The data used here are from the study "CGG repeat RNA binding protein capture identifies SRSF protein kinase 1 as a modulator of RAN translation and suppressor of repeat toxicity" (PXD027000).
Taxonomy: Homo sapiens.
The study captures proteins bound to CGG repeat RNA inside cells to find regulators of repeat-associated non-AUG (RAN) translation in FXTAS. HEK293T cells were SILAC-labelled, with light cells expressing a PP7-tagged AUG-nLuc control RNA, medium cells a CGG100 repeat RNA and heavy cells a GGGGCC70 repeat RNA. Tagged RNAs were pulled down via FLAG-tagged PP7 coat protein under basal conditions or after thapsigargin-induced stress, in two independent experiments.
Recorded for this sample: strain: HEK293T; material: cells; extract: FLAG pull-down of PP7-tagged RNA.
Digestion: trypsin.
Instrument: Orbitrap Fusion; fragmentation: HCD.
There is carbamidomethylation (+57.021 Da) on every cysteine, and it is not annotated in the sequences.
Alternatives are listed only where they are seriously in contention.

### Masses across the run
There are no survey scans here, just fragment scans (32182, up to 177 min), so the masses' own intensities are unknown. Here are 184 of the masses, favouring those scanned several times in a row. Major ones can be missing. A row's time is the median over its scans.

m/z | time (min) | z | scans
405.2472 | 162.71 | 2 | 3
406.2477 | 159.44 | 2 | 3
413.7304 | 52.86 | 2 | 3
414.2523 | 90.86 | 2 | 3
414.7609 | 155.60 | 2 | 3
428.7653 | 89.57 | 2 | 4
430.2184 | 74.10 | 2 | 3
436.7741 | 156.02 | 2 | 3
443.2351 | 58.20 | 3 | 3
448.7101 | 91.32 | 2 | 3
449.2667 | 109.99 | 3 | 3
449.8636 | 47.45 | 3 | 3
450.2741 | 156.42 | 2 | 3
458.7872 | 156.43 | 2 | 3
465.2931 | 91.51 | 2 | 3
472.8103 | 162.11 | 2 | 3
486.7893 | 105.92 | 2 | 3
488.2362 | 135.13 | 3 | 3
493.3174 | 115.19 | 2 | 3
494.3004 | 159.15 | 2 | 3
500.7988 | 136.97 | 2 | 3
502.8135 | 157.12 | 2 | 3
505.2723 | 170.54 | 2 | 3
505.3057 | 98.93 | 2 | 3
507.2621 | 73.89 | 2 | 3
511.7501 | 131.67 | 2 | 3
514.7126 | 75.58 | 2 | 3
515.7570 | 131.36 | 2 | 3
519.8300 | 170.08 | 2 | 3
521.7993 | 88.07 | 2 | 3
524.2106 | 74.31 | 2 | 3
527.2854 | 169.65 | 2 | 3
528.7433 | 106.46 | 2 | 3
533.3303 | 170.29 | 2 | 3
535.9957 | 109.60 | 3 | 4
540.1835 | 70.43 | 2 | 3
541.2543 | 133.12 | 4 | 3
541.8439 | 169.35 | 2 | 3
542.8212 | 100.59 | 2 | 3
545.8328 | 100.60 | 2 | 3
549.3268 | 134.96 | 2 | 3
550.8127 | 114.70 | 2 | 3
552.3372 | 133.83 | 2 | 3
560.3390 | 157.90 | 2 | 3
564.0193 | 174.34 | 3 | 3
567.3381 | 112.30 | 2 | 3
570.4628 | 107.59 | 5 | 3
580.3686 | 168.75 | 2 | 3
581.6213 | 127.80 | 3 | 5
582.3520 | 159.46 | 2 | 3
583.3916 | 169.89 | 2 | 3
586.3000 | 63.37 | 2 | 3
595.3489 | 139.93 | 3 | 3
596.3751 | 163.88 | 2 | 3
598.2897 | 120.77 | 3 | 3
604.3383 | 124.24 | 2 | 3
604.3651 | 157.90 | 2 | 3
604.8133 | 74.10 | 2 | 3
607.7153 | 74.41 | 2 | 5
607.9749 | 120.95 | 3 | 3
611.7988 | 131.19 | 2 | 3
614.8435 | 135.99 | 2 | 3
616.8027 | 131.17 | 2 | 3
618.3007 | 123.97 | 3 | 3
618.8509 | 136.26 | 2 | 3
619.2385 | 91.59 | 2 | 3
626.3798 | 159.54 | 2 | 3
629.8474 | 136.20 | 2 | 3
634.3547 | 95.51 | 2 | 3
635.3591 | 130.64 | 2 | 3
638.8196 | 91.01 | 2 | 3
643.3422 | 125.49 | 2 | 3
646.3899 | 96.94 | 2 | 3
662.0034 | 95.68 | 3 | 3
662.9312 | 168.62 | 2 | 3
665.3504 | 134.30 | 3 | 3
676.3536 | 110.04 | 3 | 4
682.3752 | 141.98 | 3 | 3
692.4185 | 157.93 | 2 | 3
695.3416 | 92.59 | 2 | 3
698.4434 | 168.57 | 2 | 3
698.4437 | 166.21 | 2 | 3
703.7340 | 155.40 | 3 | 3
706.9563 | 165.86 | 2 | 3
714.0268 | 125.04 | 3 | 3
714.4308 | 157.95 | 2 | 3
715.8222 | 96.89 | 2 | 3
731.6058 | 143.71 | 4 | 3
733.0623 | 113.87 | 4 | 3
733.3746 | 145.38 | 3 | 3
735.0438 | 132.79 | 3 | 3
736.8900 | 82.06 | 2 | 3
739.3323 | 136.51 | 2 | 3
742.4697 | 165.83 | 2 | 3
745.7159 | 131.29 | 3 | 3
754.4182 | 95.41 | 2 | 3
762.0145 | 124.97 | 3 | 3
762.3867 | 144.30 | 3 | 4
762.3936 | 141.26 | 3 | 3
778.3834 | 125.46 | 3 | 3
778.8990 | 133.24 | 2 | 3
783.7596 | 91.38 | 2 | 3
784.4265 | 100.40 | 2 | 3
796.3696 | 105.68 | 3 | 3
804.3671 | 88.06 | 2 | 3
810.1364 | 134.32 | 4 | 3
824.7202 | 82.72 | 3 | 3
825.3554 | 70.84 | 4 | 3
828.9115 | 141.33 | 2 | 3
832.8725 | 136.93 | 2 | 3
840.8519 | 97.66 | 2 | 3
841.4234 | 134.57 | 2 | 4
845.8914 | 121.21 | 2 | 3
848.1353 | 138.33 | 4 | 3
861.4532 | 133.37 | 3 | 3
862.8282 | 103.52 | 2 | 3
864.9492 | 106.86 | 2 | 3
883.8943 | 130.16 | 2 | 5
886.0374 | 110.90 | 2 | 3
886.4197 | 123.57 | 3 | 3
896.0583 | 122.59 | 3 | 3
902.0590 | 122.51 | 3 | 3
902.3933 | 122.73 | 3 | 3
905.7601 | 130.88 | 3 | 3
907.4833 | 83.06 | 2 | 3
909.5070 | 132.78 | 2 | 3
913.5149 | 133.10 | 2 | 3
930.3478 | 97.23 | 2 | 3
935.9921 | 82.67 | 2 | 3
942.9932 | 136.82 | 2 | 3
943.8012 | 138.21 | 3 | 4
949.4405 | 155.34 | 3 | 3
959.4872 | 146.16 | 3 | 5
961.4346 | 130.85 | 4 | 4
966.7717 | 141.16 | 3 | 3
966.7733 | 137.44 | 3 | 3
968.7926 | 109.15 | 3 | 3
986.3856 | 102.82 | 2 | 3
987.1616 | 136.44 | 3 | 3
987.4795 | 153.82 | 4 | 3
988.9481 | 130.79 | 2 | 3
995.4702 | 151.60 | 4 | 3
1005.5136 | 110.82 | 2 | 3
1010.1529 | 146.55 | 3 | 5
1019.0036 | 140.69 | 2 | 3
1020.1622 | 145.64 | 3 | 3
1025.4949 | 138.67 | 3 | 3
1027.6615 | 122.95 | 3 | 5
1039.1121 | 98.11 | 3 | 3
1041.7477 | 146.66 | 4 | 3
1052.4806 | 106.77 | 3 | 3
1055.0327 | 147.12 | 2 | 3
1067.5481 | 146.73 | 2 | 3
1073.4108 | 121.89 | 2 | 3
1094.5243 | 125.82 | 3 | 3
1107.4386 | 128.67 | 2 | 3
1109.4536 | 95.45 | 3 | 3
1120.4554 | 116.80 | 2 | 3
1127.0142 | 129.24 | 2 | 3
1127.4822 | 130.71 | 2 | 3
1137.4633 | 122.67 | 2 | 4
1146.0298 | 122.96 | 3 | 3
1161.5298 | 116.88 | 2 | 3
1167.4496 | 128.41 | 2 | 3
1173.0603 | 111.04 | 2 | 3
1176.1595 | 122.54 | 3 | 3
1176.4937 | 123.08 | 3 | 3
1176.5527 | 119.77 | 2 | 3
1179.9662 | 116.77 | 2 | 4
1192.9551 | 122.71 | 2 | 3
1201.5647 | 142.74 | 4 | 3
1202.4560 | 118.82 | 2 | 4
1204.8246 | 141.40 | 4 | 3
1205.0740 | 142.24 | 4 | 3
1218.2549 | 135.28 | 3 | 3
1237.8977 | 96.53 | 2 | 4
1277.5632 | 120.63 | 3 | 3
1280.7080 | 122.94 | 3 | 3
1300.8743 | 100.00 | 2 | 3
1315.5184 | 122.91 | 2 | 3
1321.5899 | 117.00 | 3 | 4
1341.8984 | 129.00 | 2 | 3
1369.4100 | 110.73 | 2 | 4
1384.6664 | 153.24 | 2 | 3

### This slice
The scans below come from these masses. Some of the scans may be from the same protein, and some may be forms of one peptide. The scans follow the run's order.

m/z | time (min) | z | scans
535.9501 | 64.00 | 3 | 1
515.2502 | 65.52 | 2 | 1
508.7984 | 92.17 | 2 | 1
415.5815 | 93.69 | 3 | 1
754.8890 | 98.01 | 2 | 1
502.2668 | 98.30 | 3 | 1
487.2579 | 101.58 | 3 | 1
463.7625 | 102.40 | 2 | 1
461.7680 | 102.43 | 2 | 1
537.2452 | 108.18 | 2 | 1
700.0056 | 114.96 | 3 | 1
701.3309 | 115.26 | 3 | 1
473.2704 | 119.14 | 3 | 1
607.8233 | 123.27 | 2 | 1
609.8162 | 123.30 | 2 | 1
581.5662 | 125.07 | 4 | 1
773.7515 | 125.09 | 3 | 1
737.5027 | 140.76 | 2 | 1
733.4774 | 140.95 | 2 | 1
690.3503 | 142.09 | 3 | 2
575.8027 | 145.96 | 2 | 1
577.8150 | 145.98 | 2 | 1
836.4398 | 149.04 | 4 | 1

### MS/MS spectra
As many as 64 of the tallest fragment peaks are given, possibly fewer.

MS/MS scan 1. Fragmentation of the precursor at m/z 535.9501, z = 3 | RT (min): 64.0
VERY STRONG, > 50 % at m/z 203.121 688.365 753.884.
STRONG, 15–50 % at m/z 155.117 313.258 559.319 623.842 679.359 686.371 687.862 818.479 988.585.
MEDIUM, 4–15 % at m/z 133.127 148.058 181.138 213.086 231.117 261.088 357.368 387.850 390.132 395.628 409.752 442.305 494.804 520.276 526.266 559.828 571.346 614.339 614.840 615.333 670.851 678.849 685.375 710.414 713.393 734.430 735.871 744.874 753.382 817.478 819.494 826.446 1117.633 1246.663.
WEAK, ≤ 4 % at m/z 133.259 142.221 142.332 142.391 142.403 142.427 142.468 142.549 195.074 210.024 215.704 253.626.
Shortlist:
  VMEEEGLK(+4)DEEK(+4)R(+6), probability 0.99
Source protein: Serine/threonine-protein kinase 38 (STK38, Q15208)
Peak labels:
181.138: y1
203.121: a2
231.117: b2
261.088: internal ME
313.258: y2
390.132: internal MEE
409.752: y6^2+
442.305: y3
494.804: y8^2+
559.319: y9^2+
571.346: y4
614.840: y10-H2O^2+
615.333: y10-NH3^2+
623.842: y10^2+
679.359: y11-H2O^2+
686.371: y5
688.365: y11^2+
744.874: y12-H2O^2+
753.884: y12^2+
818.479: y6
988.585: y8
1117.633: y9
1246.663: y10

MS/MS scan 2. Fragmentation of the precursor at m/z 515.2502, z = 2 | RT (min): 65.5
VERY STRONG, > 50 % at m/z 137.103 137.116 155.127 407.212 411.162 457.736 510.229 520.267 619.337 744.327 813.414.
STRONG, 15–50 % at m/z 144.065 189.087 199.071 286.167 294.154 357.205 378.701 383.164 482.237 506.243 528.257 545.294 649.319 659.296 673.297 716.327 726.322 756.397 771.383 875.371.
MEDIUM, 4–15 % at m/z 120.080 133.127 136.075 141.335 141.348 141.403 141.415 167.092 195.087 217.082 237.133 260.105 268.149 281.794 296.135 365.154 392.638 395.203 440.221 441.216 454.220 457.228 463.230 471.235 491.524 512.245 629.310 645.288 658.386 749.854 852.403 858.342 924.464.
Shortlist:
  DTGHVYAMK(+8), probability 0.99
Source protein: Serine/threonine-protein kinase 38 (STK38, Q15208)
Peak labels:
136.075: Imm-Y
137.116: y1-H2O
155.127: y1
167.092: internal GH-CO
189.087: a2
195.087: internal GH
199.071: b2-H2O
217.082: b2
237.133: internal HV
286.167: y2
294.154: internal GHV
296.135: internal TGH
357.205: y3
378.701: y6^2+
383.164: a4
395.203: internal TGHV
407.212: y7^2+
411.162: b4
457.736: y8^2+
471.235: internal HVYA
482.237: a5
506.243: precursor-H2O^2+
510.229: b5
520.267: y4
619.337: y5
673.297: b6
726.322: b7-H2O
744.327: b7
756.397: y6
813.414: y7
875.371: b8

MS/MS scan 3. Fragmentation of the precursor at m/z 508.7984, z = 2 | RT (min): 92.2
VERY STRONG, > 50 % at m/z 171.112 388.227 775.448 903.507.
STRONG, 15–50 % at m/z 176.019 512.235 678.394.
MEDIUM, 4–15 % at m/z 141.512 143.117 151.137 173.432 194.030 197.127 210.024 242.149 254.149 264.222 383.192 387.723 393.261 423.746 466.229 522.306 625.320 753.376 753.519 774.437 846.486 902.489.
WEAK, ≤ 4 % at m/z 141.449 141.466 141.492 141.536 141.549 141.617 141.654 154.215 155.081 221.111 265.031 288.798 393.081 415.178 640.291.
Shortlist:
  IGAPGVEEIK(+4), probability 0.99
Source protein: Serine/threonine-protein kinase 38 (STK38, Q15208)
Peak labels:
143.117: a2
151.137: y1
155.081: internal PG
171.112: b2
242.149: b3
254.149: internal PGV
264.222: y2
383.192: internal PGVE
388.227: y7^2+
393.261: y3
415.178: internal GVEE
423.746: y8^2+
512.235: internal PGVEE
522.306: y4
625.320: internal PGVEEI
678.394: y6
753.376: b8
775.448: y7
846.486: y8
903.507: y9

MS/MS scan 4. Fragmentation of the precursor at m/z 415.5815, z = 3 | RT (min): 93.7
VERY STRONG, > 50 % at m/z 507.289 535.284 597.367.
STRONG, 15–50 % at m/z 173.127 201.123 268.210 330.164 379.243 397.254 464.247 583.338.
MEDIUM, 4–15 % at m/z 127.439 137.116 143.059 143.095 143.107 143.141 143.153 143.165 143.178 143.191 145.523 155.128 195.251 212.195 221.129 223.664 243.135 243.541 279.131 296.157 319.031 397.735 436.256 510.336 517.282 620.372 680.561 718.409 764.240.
Shortlist:
  ER(+10)PAAISIEIK(+8), probability 0.99
Source protein: Serine/threonine-protein kinase 38 (STK38, Q15208)
Peak labels:
137.116: y1-H2O
155.128: y1
173.127: internal IS-CO
201.123: internal IS
243.135: internal IE
268.210: y2
279.131: b2-NH3
296.157: b2
330.164: internal SIE
379.243: y3-H2O
397.254: y3
464.247: b4
507.289: a5
510.336: y4
535.284: b5
597.367: y5

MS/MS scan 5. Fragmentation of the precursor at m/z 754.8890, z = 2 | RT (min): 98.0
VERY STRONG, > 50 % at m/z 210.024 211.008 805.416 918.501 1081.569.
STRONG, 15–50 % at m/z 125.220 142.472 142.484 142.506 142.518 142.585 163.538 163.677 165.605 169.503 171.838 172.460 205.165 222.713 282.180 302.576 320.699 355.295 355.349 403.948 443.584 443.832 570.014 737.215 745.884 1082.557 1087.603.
Shortlist:
  QADLYISEGLHPR(+10), probability 0.75
  something unlisted, probability 0.25
Source protein: T-complex protein 1 subunit zeta (CCT6A, P40227) (or a close relative), if the peptide is right
Peak labels:
282.180: y2
745.884: precursor-H2O^2+
805.416: y7
918.501: y8
1081.569: y9

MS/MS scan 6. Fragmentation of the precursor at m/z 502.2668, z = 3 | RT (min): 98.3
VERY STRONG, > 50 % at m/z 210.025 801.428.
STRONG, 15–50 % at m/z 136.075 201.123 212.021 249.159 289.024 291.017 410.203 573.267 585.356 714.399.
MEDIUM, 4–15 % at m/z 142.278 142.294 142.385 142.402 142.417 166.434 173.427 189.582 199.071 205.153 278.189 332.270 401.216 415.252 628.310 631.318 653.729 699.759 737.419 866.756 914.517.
Shortlist:
  QADLYISEGLHPR(+6), probability 0.99
Source protein: T-complex protein 1 subunit zeta (CCT6A, P40227) (or a close relative)
Peak labels:
136.075: Imm-Y
201.123: internal IS
278.189: y2
401.216: y7^2+
410.203: b4-H2O
415.252: y3
573.267: b5-H2O
585.356: y5
714.399: y6
801.428: y7
914.517: y8

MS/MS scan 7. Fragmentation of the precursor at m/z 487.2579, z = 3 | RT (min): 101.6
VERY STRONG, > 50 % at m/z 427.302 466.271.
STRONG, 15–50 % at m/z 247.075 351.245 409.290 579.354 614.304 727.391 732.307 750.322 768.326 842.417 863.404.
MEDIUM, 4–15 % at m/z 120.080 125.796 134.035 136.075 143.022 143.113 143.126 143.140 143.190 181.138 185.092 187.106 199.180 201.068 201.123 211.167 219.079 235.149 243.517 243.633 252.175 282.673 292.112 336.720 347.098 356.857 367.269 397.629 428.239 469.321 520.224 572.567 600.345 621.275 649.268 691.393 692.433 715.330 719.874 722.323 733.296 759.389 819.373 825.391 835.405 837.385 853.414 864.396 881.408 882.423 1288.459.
Shortlist:
  EMDR(+6)ETLIDVAR(+6), probability 0.99
Source protein: T-complex protein 1 subunit zeta (CCT6A, P40227)
Peak labels:
181.138: y1
219.079: internal MD-CO
235.149: y2-NH3
247.075: internal MD
252.175: y2
351.245: y3
466.271: y4
520.224: b4-H2O
579.354: y5
600.345: y10^2+
649.268: b5-H2O
692.433: y6
750.322: b6-H2O
768.326: b6
853.414: a7
863.404: b7-H2O
881.408: b7

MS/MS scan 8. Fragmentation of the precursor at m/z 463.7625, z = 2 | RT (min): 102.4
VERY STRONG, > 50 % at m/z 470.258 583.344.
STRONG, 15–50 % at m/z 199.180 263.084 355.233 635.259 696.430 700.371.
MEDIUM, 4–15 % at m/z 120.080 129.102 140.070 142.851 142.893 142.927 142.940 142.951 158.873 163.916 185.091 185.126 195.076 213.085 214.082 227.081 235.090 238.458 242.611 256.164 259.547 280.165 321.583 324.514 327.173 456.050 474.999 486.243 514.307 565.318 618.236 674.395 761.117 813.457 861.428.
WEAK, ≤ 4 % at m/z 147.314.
Shortlist:
  ETLIDVAR(+10), probability 0.99
Source protein: T-complex protein 1 subunit zeta (CCT6A, P40227)
Peak labels:
185.126: y1
213.085: b2-H2O
256.164: y2
355.233: y3
470.258: y4
583.344: y5
696.430: y6

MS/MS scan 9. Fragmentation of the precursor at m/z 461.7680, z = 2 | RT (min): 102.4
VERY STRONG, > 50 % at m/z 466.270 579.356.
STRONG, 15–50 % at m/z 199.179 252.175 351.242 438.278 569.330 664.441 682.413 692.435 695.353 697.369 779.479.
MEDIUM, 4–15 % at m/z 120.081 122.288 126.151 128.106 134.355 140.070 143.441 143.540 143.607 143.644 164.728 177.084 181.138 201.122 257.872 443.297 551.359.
Compared with scan 7, the neutral mass is about 537.23 Da lighter. The peaks in common include scan 7's y1, y2, y3, y4, y5 and y6.
Shortlist:
  ETLIDVAR(+6), probability 0.99
Source protein: T-complex protein 1 subunit zeta (CCT6A, P40227)
Peak labels:
181.138: y1
252.175: y2
351.242: y3
466.270: y4
579.356: y5
692.435: y6

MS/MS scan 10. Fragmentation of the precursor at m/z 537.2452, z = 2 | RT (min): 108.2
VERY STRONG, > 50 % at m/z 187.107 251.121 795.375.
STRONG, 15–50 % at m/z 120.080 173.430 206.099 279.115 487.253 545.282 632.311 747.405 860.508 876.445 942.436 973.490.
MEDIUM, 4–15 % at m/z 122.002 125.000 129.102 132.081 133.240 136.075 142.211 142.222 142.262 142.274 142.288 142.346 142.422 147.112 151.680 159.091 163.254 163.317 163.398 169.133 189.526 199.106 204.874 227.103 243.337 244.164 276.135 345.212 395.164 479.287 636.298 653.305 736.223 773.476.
Shortlist:
  MFYSFQDK(+8), probability 0.98
Source protein: Serine/threonine-protein kinase 38 (STK38, Q15208) (or a close relative)
Peak labels:
120.080: Imm-F
136.075: Imm-Y
251.121: a2
279.115: b2
545.282: y4
632.311: y5
795.375: y6
942.436: y7

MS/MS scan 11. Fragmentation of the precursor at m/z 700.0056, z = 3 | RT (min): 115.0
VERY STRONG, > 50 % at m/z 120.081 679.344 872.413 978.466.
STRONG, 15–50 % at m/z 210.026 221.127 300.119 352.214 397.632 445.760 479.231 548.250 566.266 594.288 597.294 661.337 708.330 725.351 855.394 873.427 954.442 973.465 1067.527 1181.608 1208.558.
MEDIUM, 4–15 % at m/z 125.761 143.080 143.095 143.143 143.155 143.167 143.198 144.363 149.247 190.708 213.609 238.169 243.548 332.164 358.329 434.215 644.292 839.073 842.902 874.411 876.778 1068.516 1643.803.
Shortlist:
  NLNHSLPSDFTFQNMNSK(+4), probability 0.99
Source protein: Serine/threonine-protein kinase 38 (STK38, Q15208)
Peak labels:
120.081: Imm-F
238.169: y2
300.119: internal PSD
352.214: y3
479.231: b4
548.250: b5-H2O
566.266: b5
597.294: y5
661.337: b6-H2O
679.344: b6
708.330: y6-NH3
725.351: y6
855.394: y7-NH3
872.413: y7
973.465: y8
978.466: b9
1208.558: b11-H2O

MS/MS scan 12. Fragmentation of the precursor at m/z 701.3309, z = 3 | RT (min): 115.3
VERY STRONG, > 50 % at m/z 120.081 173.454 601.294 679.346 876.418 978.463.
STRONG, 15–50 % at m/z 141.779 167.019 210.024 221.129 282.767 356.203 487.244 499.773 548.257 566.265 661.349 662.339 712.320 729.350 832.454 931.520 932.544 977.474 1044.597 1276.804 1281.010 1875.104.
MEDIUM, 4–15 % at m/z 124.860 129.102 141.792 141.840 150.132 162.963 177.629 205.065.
Compared with scan 11, the neutral mass is about 3.98 Da heavier. Shared peaks include that scan's b5, b6 and b9.
Shortlist:
  NLNHSLPSDFTFQNMNSK(+8), probability 0.99
Source protein: Serine/threonine-protein kinase 38 (STK38, Q15208)
Peak labels:
120.081: Imm-F
356.203: y3
487.244: y4
548.257: b5-H2O
566.265: b5
601.294: y5
661.349: b6-H2O
679.346: b6
712.320: y12^2+
729.350: y6
876.418: y7
977.474: y8
978.463: b9

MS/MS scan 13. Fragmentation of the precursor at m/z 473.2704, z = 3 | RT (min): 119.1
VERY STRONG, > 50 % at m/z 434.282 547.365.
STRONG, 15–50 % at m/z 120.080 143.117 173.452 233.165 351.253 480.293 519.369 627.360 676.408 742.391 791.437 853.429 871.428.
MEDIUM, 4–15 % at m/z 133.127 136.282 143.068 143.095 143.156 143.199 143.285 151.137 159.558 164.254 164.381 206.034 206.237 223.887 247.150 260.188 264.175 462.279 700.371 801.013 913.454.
Shortlist:
  TR(+6)LGLEDFESLK(+4), probability 0.99
Source protein: Serine/threonine-protein kinase 38 (STK38, Q15208)
Peak labels:
120.080: Imm-F
133.127: y1-H2O
151.137: y1
247.150: b2-NH3
264.175: b2
351.253: y3
434.282: b4
462.279: y4-H2O
480.293: y4
519.369: a5
547.365: b5
627.360: y5
676.408: b6
742.391: y6
791.437: b7
853.429: y7-H2O
871.428: y7

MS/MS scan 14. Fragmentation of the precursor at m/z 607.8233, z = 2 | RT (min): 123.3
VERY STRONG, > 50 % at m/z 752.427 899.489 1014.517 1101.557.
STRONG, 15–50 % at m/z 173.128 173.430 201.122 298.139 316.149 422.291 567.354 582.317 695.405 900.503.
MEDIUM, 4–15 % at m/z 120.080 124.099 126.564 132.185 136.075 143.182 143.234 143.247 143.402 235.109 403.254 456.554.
Shortlist:
  LSDFGLCTGLK(+4), probability 0.99
Source protein: Serine/threonine-protein kinase 38 (STK38, Q15208) (or a close relative)
Peak labels:
120.080: Imm-F
173.128: a2
201.122: b2
298.139: b3-H2O
316.149: b3
422.291: y4
582.317: y5
695.405: y6
752.427: y7
899.489: y8
1014.517: y9
1101.557: y10

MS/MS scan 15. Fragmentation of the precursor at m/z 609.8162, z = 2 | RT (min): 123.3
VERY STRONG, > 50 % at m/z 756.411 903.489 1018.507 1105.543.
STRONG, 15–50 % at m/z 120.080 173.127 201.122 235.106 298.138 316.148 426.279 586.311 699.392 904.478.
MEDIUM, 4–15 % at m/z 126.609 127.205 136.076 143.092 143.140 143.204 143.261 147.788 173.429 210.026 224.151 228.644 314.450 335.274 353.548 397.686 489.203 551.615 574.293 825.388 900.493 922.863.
Compared with scan 14, this peptide measures about 3.99 Da heavier. The peaks in common include scan 14's b2 and b3. Moved by the same mass: scan 14's y4 to 426.279, y5 to 586.311, y6 to 699.392, y7 to 756.411, y8 to 903.489.
Shortlist:
  LSDFGLCTGLK(+8), probability 0.99
Source protein: Serine/threonine-protein kinase 38 (STK38, Q15208) (or a close relative)
Peak labels:
120.080: Imm-F
173.127: a2
201.122: b2
298.138: b3-H2O
316.148: b3
426.279: y4
586.311: y5
699.392: y6
756.411: y7
903.489: y8
1018.507: y9
1105.543: y10

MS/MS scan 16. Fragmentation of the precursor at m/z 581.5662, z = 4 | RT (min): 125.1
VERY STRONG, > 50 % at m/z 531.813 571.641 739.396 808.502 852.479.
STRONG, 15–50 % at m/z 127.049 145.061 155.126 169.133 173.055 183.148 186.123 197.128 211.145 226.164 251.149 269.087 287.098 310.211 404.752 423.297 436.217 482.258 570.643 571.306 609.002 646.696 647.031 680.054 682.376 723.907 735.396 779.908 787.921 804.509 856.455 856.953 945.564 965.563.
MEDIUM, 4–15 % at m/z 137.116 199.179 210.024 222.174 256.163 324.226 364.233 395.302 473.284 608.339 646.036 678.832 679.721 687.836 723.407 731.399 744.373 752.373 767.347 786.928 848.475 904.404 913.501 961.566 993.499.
Shortlist:
  DGNVLLHEMQIQHPTASLIAK(+8), probability 0.65
  DGNVLLHEMQIQHPTASIIAK(+8), probability 0.20
Source protein: T-complex protein 1 subunit zeta (CCT6A, P40227)
Peak labels (first sequence):
137.116: y1-H2O
145.061: a2
155.126: y1
173.055: b2
226.164: y2
269.087: b3-H2O
287.098: b3
364.233: internal LLH
404.752: y8^2+
473.284: y9^2+
571.306: y15^3+
571.641: y15^3+ isotope
609.002: y16^3+
646.696: y17^3+
647.031: y17^3+ isotope
679.721: y18^3+
680.054: y18^3+ isotope
723.407: y13^2+
723.907: y13^2+ isotope
787.921: y14^2+
808.502: y8
856.455: y15^2+
856.953: y15^2+ isotope
945.564: y9

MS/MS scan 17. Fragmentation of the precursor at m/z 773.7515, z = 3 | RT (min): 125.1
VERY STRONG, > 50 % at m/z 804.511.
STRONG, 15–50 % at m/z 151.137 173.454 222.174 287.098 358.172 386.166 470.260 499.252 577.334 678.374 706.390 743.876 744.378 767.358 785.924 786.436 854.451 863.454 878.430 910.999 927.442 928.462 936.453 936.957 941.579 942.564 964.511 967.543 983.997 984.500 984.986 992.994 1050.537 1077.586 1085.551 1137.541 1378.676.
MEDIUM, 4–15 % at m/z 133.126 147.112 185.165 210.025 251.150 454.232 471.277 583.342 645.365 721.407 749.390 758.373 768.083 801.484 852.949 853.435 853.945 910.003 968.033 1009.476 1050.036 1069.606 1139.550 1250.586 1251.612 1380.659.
Shortlist:
  DGNVLLHEMQIQHPTASLIAK(+4), probability 0.75
  DGNVLLHEMQIQHPTASIIAK(+4), probability 0.25
Source protein: T-complex protein 1 subunit zeta (CCT6A, P40227)
Peak labels (first sequence):
133.126: y1-H2O
151.137: y1
222.174: y2
251.150: internal LH
287.098: b3
358.172: a4
386.166: b4
470.260: internal PTASL
499.252: b5
583.342: y11-NH3^2+
721.407: y13^2+
749.390: b7
758.373: b13^2+
768.083: precursor-NH3^3+
785.924: y14^2+
804.511: y8
854.451: y15^2+
878.430: b8
910.999: y16^2+
927.442: b17-H2O^2+
936.453: b17^2+
936.957: b17^2+ isotope
941.579: y9
967.543: y17^2+
983.997: b18-H2O^2+
984.500: b18-H2O^2+ isotope
992.994: b18^2+
1009.476: b9
1137.541: b10
1378.676: b12

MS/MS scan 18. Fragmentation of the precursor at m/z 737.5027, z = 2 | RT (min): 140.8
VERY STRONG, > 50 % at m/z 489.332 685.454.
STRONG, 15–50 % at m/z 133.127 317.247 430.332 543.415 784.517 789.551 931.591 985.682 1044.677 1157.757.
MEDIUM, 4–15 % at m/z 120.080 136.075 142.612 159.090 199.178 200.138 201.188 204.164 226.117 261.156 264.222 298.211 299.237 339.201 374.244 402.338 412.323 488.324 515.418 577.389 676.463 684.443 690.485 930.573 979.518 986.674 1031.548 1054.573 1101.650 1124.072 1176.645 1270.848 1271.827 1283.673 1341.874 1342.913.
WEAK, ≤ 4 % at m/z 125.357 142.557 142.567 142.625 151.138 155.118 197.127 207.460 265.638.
Shortlist:
  K(+4)AIIIFVPVPQLK(+4), probability 0.99
Source protein: Small ribosomal subunit protein eS7 (RPS7, P62081)
Peak labels:
120.080: Imm-F
133.127: y1-H2O
151.138: y1
197.127: internal VP
204.164: b2
226.117: internal PQ
264.222: y2
298.211: internal AII
299.237: b3-H2O
317.247: b3
339.201: internal PQL
374.244: internal IIF
402.338: a4
412.323: b4-H2O
430.332: b4
489.332: y4
515.418: a5
543.415: b5
685.454: y6
690.485: b6
784.517: y7
789.551: b7
931.591: y8
985.682: b9
1044.677: y9
1157.757: y10
1270.848: y11
1341.874: y12

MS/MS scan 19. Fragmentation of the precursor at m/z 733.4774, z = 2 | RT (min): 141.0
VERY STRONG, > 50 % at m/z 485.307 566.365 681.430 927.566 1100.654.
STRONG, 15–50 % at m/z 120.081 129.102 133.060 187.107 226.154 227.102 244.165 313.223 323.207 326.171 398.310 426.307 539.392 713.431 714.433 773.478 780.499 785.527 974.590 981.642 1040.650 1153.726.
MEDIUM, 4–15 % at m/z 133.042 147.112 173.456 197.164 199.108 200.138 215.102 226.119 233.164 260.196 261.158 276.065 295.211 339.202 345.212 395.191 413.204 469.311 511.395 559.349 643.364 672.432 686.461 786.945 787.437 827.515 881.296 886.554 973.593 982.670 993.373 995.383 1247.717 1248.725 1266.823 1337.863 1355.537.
Shortlist:
  KAIIIFVPVPQLK, probability 0.99
Source protein: Small ribosomal subunit protein eS7 (RPS7, P62081)
Peak labels:
120.081: Imm-F
129.102: y1-H2O
147.112: y1
200.138: b2
226.119: internal PQ
233.164: internal IF-CO
260.196: y2
261.158: internal IF
295.211: b3-H2O
313.223: b3
339.202: internal PQL
398.310: a4
426.307: b4
485.307: y4
511.395: a5
539.392: b5
681.430: y6
686.461: b6
780.499: y7
785.527: b7
927.566: y8
981.642: b9
1040.650: y9
1153.726: y10
1266.823: y11
1337.863: y12

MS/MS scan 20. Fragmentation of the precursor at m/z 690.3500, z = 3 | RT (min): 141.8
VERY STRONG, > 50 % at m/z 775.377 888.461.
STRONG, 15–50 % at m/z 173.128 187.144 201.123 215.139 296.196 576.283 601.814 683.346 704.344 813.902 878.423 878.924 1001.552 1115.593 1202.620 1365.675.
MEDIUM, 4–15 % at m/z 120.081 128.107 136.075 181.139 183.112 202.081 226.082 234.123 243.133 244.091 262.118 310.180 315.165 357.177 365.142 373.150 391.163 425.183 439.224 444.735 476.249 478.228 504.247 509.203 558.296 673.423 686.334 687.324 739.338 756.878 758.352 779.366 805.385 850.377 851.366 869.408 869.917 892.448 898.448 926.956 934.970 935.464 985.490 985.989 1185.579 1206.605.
Shortlist:
  VTLENFYSNLIAQHEER(+6), probability 0.99
Source protein: Serine/threonine-protein kinase 38 (STK38, Q15208)
Peak labels:
120.081: Imm-F
136.075: Imm-Y
173.128: a2
181.139: y1
183.112: b2-H2O
187.144: internal TL-CO
201.123: b2
202.081: internal SN
215.139: internal TL
226.082: internal EN-H2O
234.123: internal NF-CO
243.133: internal LE
244.091: internal EN
262.118: internal NF
296.196: b3-H2O
310.180: y2
315.165: internal SNL
357.177: internal LEN
365.142: internal YSN
373.150: internal ENF-H2O
391.163: internal ENF
425.183: internal NFY
439.224: y3
444.735: y7^2+
478.228: internal YSNL
504.247: internal LENF
558.296: y9^2+
576.283: y4
601.814: y10^2+
683.346: y11^2+
686.334: y5-H2O
704.344: y5
756.878: y12^2+
758.352: y6-NH3
775.377: y6
805.385: y13-NH3^2+
813.902: y13^2+
869.917: y14-NH3^2+
878.423: y14^2+
878.924: y14^2+ isotope
888.461: y7
934.970: y15^2+
935.464: y15^2+ isotope
985.490: y16^2+
985.989: y16^2+ isotope
1001.552: y8
1115.593: y9
1202.620: y10
1365.675: y11

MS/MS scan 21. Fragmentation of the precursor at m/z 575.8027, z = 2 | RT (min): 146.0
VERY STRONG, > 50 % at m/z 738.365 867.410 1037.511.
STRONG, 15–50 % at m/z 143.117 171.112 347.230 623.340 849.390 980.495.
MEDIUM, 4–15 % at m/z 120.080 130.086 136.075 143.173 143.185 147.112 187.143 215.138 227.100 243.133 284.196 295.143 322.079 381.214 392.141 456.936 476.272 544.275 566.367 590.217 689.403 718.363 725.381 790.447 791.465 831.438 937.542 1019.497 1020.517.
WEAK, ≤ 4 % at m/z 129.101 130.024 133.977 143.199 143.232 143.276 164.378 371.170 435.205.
Shortlist:
  LGLEDFESLK, probability 0.99
Source protein: Serine/threonine-protein kinase 38 (STK38, Q15208)
Peak labels:
120.080: Imm-F
129.101: y1-H2O
130.086: y1-NH3
143.117: a2
147.112: y1
171.112: b2
215.138: internal LE-CO
243.133: internal LE
284.196: b3
347.230: y3
476.272: y4
623.340: y5
738.365: y6
849.390: y7-H2O
867.410: y7
980.495: y8
1019.497: y9-H2O
1037.511: y9

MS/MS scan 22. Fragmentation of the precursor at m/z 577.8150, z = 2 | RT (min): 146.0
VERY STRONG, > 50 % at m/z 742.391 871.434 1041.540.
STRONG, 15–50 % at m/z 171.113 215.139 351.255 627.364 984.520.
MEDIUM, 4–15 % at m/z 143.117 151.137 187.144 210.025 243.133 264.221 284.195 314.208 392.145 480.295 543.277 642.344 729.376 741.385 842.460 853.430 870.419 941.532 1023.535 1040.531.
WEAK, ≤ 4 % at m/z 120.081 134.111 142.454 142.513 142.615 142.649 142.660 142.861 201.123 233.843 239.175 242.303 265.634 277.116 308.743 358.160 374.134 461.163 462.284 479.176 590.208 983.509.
Relative to scan 21, this peptide measures about 4.02 Da heavier. Shared peaks include scan 21's b2 and b3. Shifted by that mass: scan 21's y1 to 151.137, y3 to 351.255, y4 to 480.295, y5 to 627.364, y6 to 742.391.
Shortlist:
  LGLEDFESLK(+4), probability 0.99
Source protein: Serine/threonine-protein kinase 38 (STK38, Q15208)
Peak labels:
120.081: Imm-F
134.111: y1-NH3
143.117: a2
151.137: y1
171.113: b2
201.123: internal SL
215.139: internal LE-CO
243.133: internal LE
264.221: y2
277.116: internal FE
284.195: b3
351.255: y3
358.160: internal LED
374.134: internal EDF-H2O
392.145: internal EDF
462.284: y4-H2O
479.176: internal DFES
480.295: y4
627.364: y5
742.391: y6
853.430: y7-H2O
871.434: y7
984.520: y8
1023.535: y9-H2O
1041.540: y9

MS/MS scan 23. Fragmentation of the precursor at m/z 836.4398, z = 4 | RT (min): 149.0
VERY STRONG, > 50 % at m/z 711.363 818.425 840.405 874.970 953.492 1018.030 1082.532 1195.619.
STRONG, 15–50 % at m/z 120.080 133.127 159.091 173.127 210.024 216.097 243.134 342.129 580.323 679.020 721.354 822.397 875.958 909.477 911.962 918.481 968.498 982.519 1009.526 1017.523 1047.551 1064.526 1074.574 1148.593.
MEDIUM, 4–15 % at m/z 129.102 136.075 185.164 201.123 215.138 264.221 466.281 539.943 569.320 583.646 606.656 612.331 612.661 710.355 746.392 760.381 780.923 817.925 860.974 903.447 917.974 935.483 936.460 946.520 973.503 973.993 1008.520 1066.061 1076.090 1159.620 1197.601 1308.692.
Shortlist:
  IVK(+4)PNGEK(+4)PDEFESGISQALLELEMNSDLK(+4), probability 0.99
Source protein: Small ribosomal subunit protein eS7 (RPS7, P62081)
Peak labels:
120.080: Imm-F
133.127: y1-H2O
173.127: internal IS-CO
185.164: a2
201.123: internal IS
215.138: internal LE-CO
216.097: internal SQ
243.134: internal LE
264.221: y2
342.129: internal PDE
466.281: y4
580.323: y5
583.646: b16^3+
612.661: b17^3+
679.020: b19^3+
711.363: y6
746.392: b13^2+
818.425: b15^2+
822.397: y7-H2O
840.405: y7
874.970: b16^2+
909.477: b17-H2O^2+
917.974: y17-NH3^2+
918.481: b17^2+
935.483: y8-H2O
936.460: y8-NH3
953.492: y8
973.503: b18-H2O^2+
973.993: b18-NH3^2+
982.519: b18^2+
1009.526: b19-NH3^2+
1018.030: b19^2+
1064.526: y19^2+
1066.061: b20-NH3^2+
1074.574: b20^2+
1082.532: y9
1195.619: y10
1308.692: y11

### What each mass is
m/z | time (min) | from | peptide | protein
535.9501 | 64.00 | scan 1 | VMEEEGLK(+4)DEEK(+4)R(+6) | STK38
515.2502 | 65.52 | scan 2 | DTGHVYAMK(+8) | STK38
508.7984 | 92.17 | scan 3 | IGAPGVEEIK(+4) | STK38
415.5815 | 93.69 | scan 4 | ER(+10)PAAISIEIK(+8) | STK38
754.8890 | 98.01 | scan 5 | QADLYISEGLHPR(+10) (uncertain) | CCT6A (or a close relative), if the peptide is right
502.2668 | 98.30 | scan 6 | QADLYISEGLHPR(+6) | CCT6A (or a close relative)
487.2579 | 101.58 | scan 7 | EMDR(+6)ETLIDVAR(+6) | CCT6A
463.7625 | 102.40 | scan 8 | ETLIDVAR(+10) | CCT6A
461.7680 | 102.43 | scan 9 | ETLIDVAR(+6) | CCT6A
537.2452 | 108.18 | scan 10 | MFYSFQDK(+8) | STK38 (or a close relative)
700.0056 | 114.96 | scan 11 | NLNHSLPSDFTFQNMNSK(+4) | STK38
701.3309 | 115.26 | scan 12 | NLNHSLPSDFTFQNMNSK(+8) | STK38
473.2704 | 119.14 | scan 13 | TR(+6)LGLEDFESLK(+4) | STK38
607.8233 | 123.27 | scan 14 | LSDFGLCTGLK(+4) | STK38 (or a close relative)
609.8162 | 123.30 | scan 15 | LSDFGLCTGLK(+8) | STK38 (or a close relative)
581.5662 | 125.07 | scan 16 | DGNVLLHEMQIQHPTASLIAK(+8) (I or L uncertain) | CCT6A
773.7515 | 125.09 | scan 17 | DGNVLLHEMQIQHPTASLIAK(+4) (I or L uncertain) | CCT6A
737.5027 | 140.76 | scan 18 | K(+4)AIIIFVPVPQLK(+4) | RPS7
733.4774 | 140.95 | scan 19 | KAIIIFVPVPQLK | RPS7
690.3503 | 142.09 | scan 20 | VTLENFYSNLIAQHEER(+6) | STK38
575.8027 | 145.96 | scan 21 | LGLEDFESLK | STK38
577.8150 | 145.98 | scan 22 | LGLEDFESLK(+4) | STK38
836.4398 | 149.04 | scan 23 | IVK(+4)PNGEK(+4)PDEFESGISQALLELEMNSDLK(+4) | RPS7

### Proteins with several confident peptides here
- Scans 1, 2, 3, 4, 10, 11, 12, 13, 14, 15, 20, 21 and 22: 10 peptides of Serine/threonine-protein kinase 38 (STK38, Q15208). These scans cover residues 25-41, 51-63, 82-93, 110-118, 152-159, 228-238, 248-265, 368-377 and 392-402 of its 465 residues. 2 of the peptides could also come from a close relative.
- Scans 6, 7, 8, 9, 16 and 17: 4 peptides of T-complex protein 1 subunit zeta (CCT6A, P40227). These scans cover residues 59-79, 105-117 and 142-153 of its 531 residues. 1 of the peptides could also come from a close relative. Scan 5 may belong here too.
- Scans 18, 19 and 23: 2 peptides of Small ribosomal subunit protein eS7 (RPS7, P62081). These scans cover residues 8-37 and 58-70 of its 194 residues.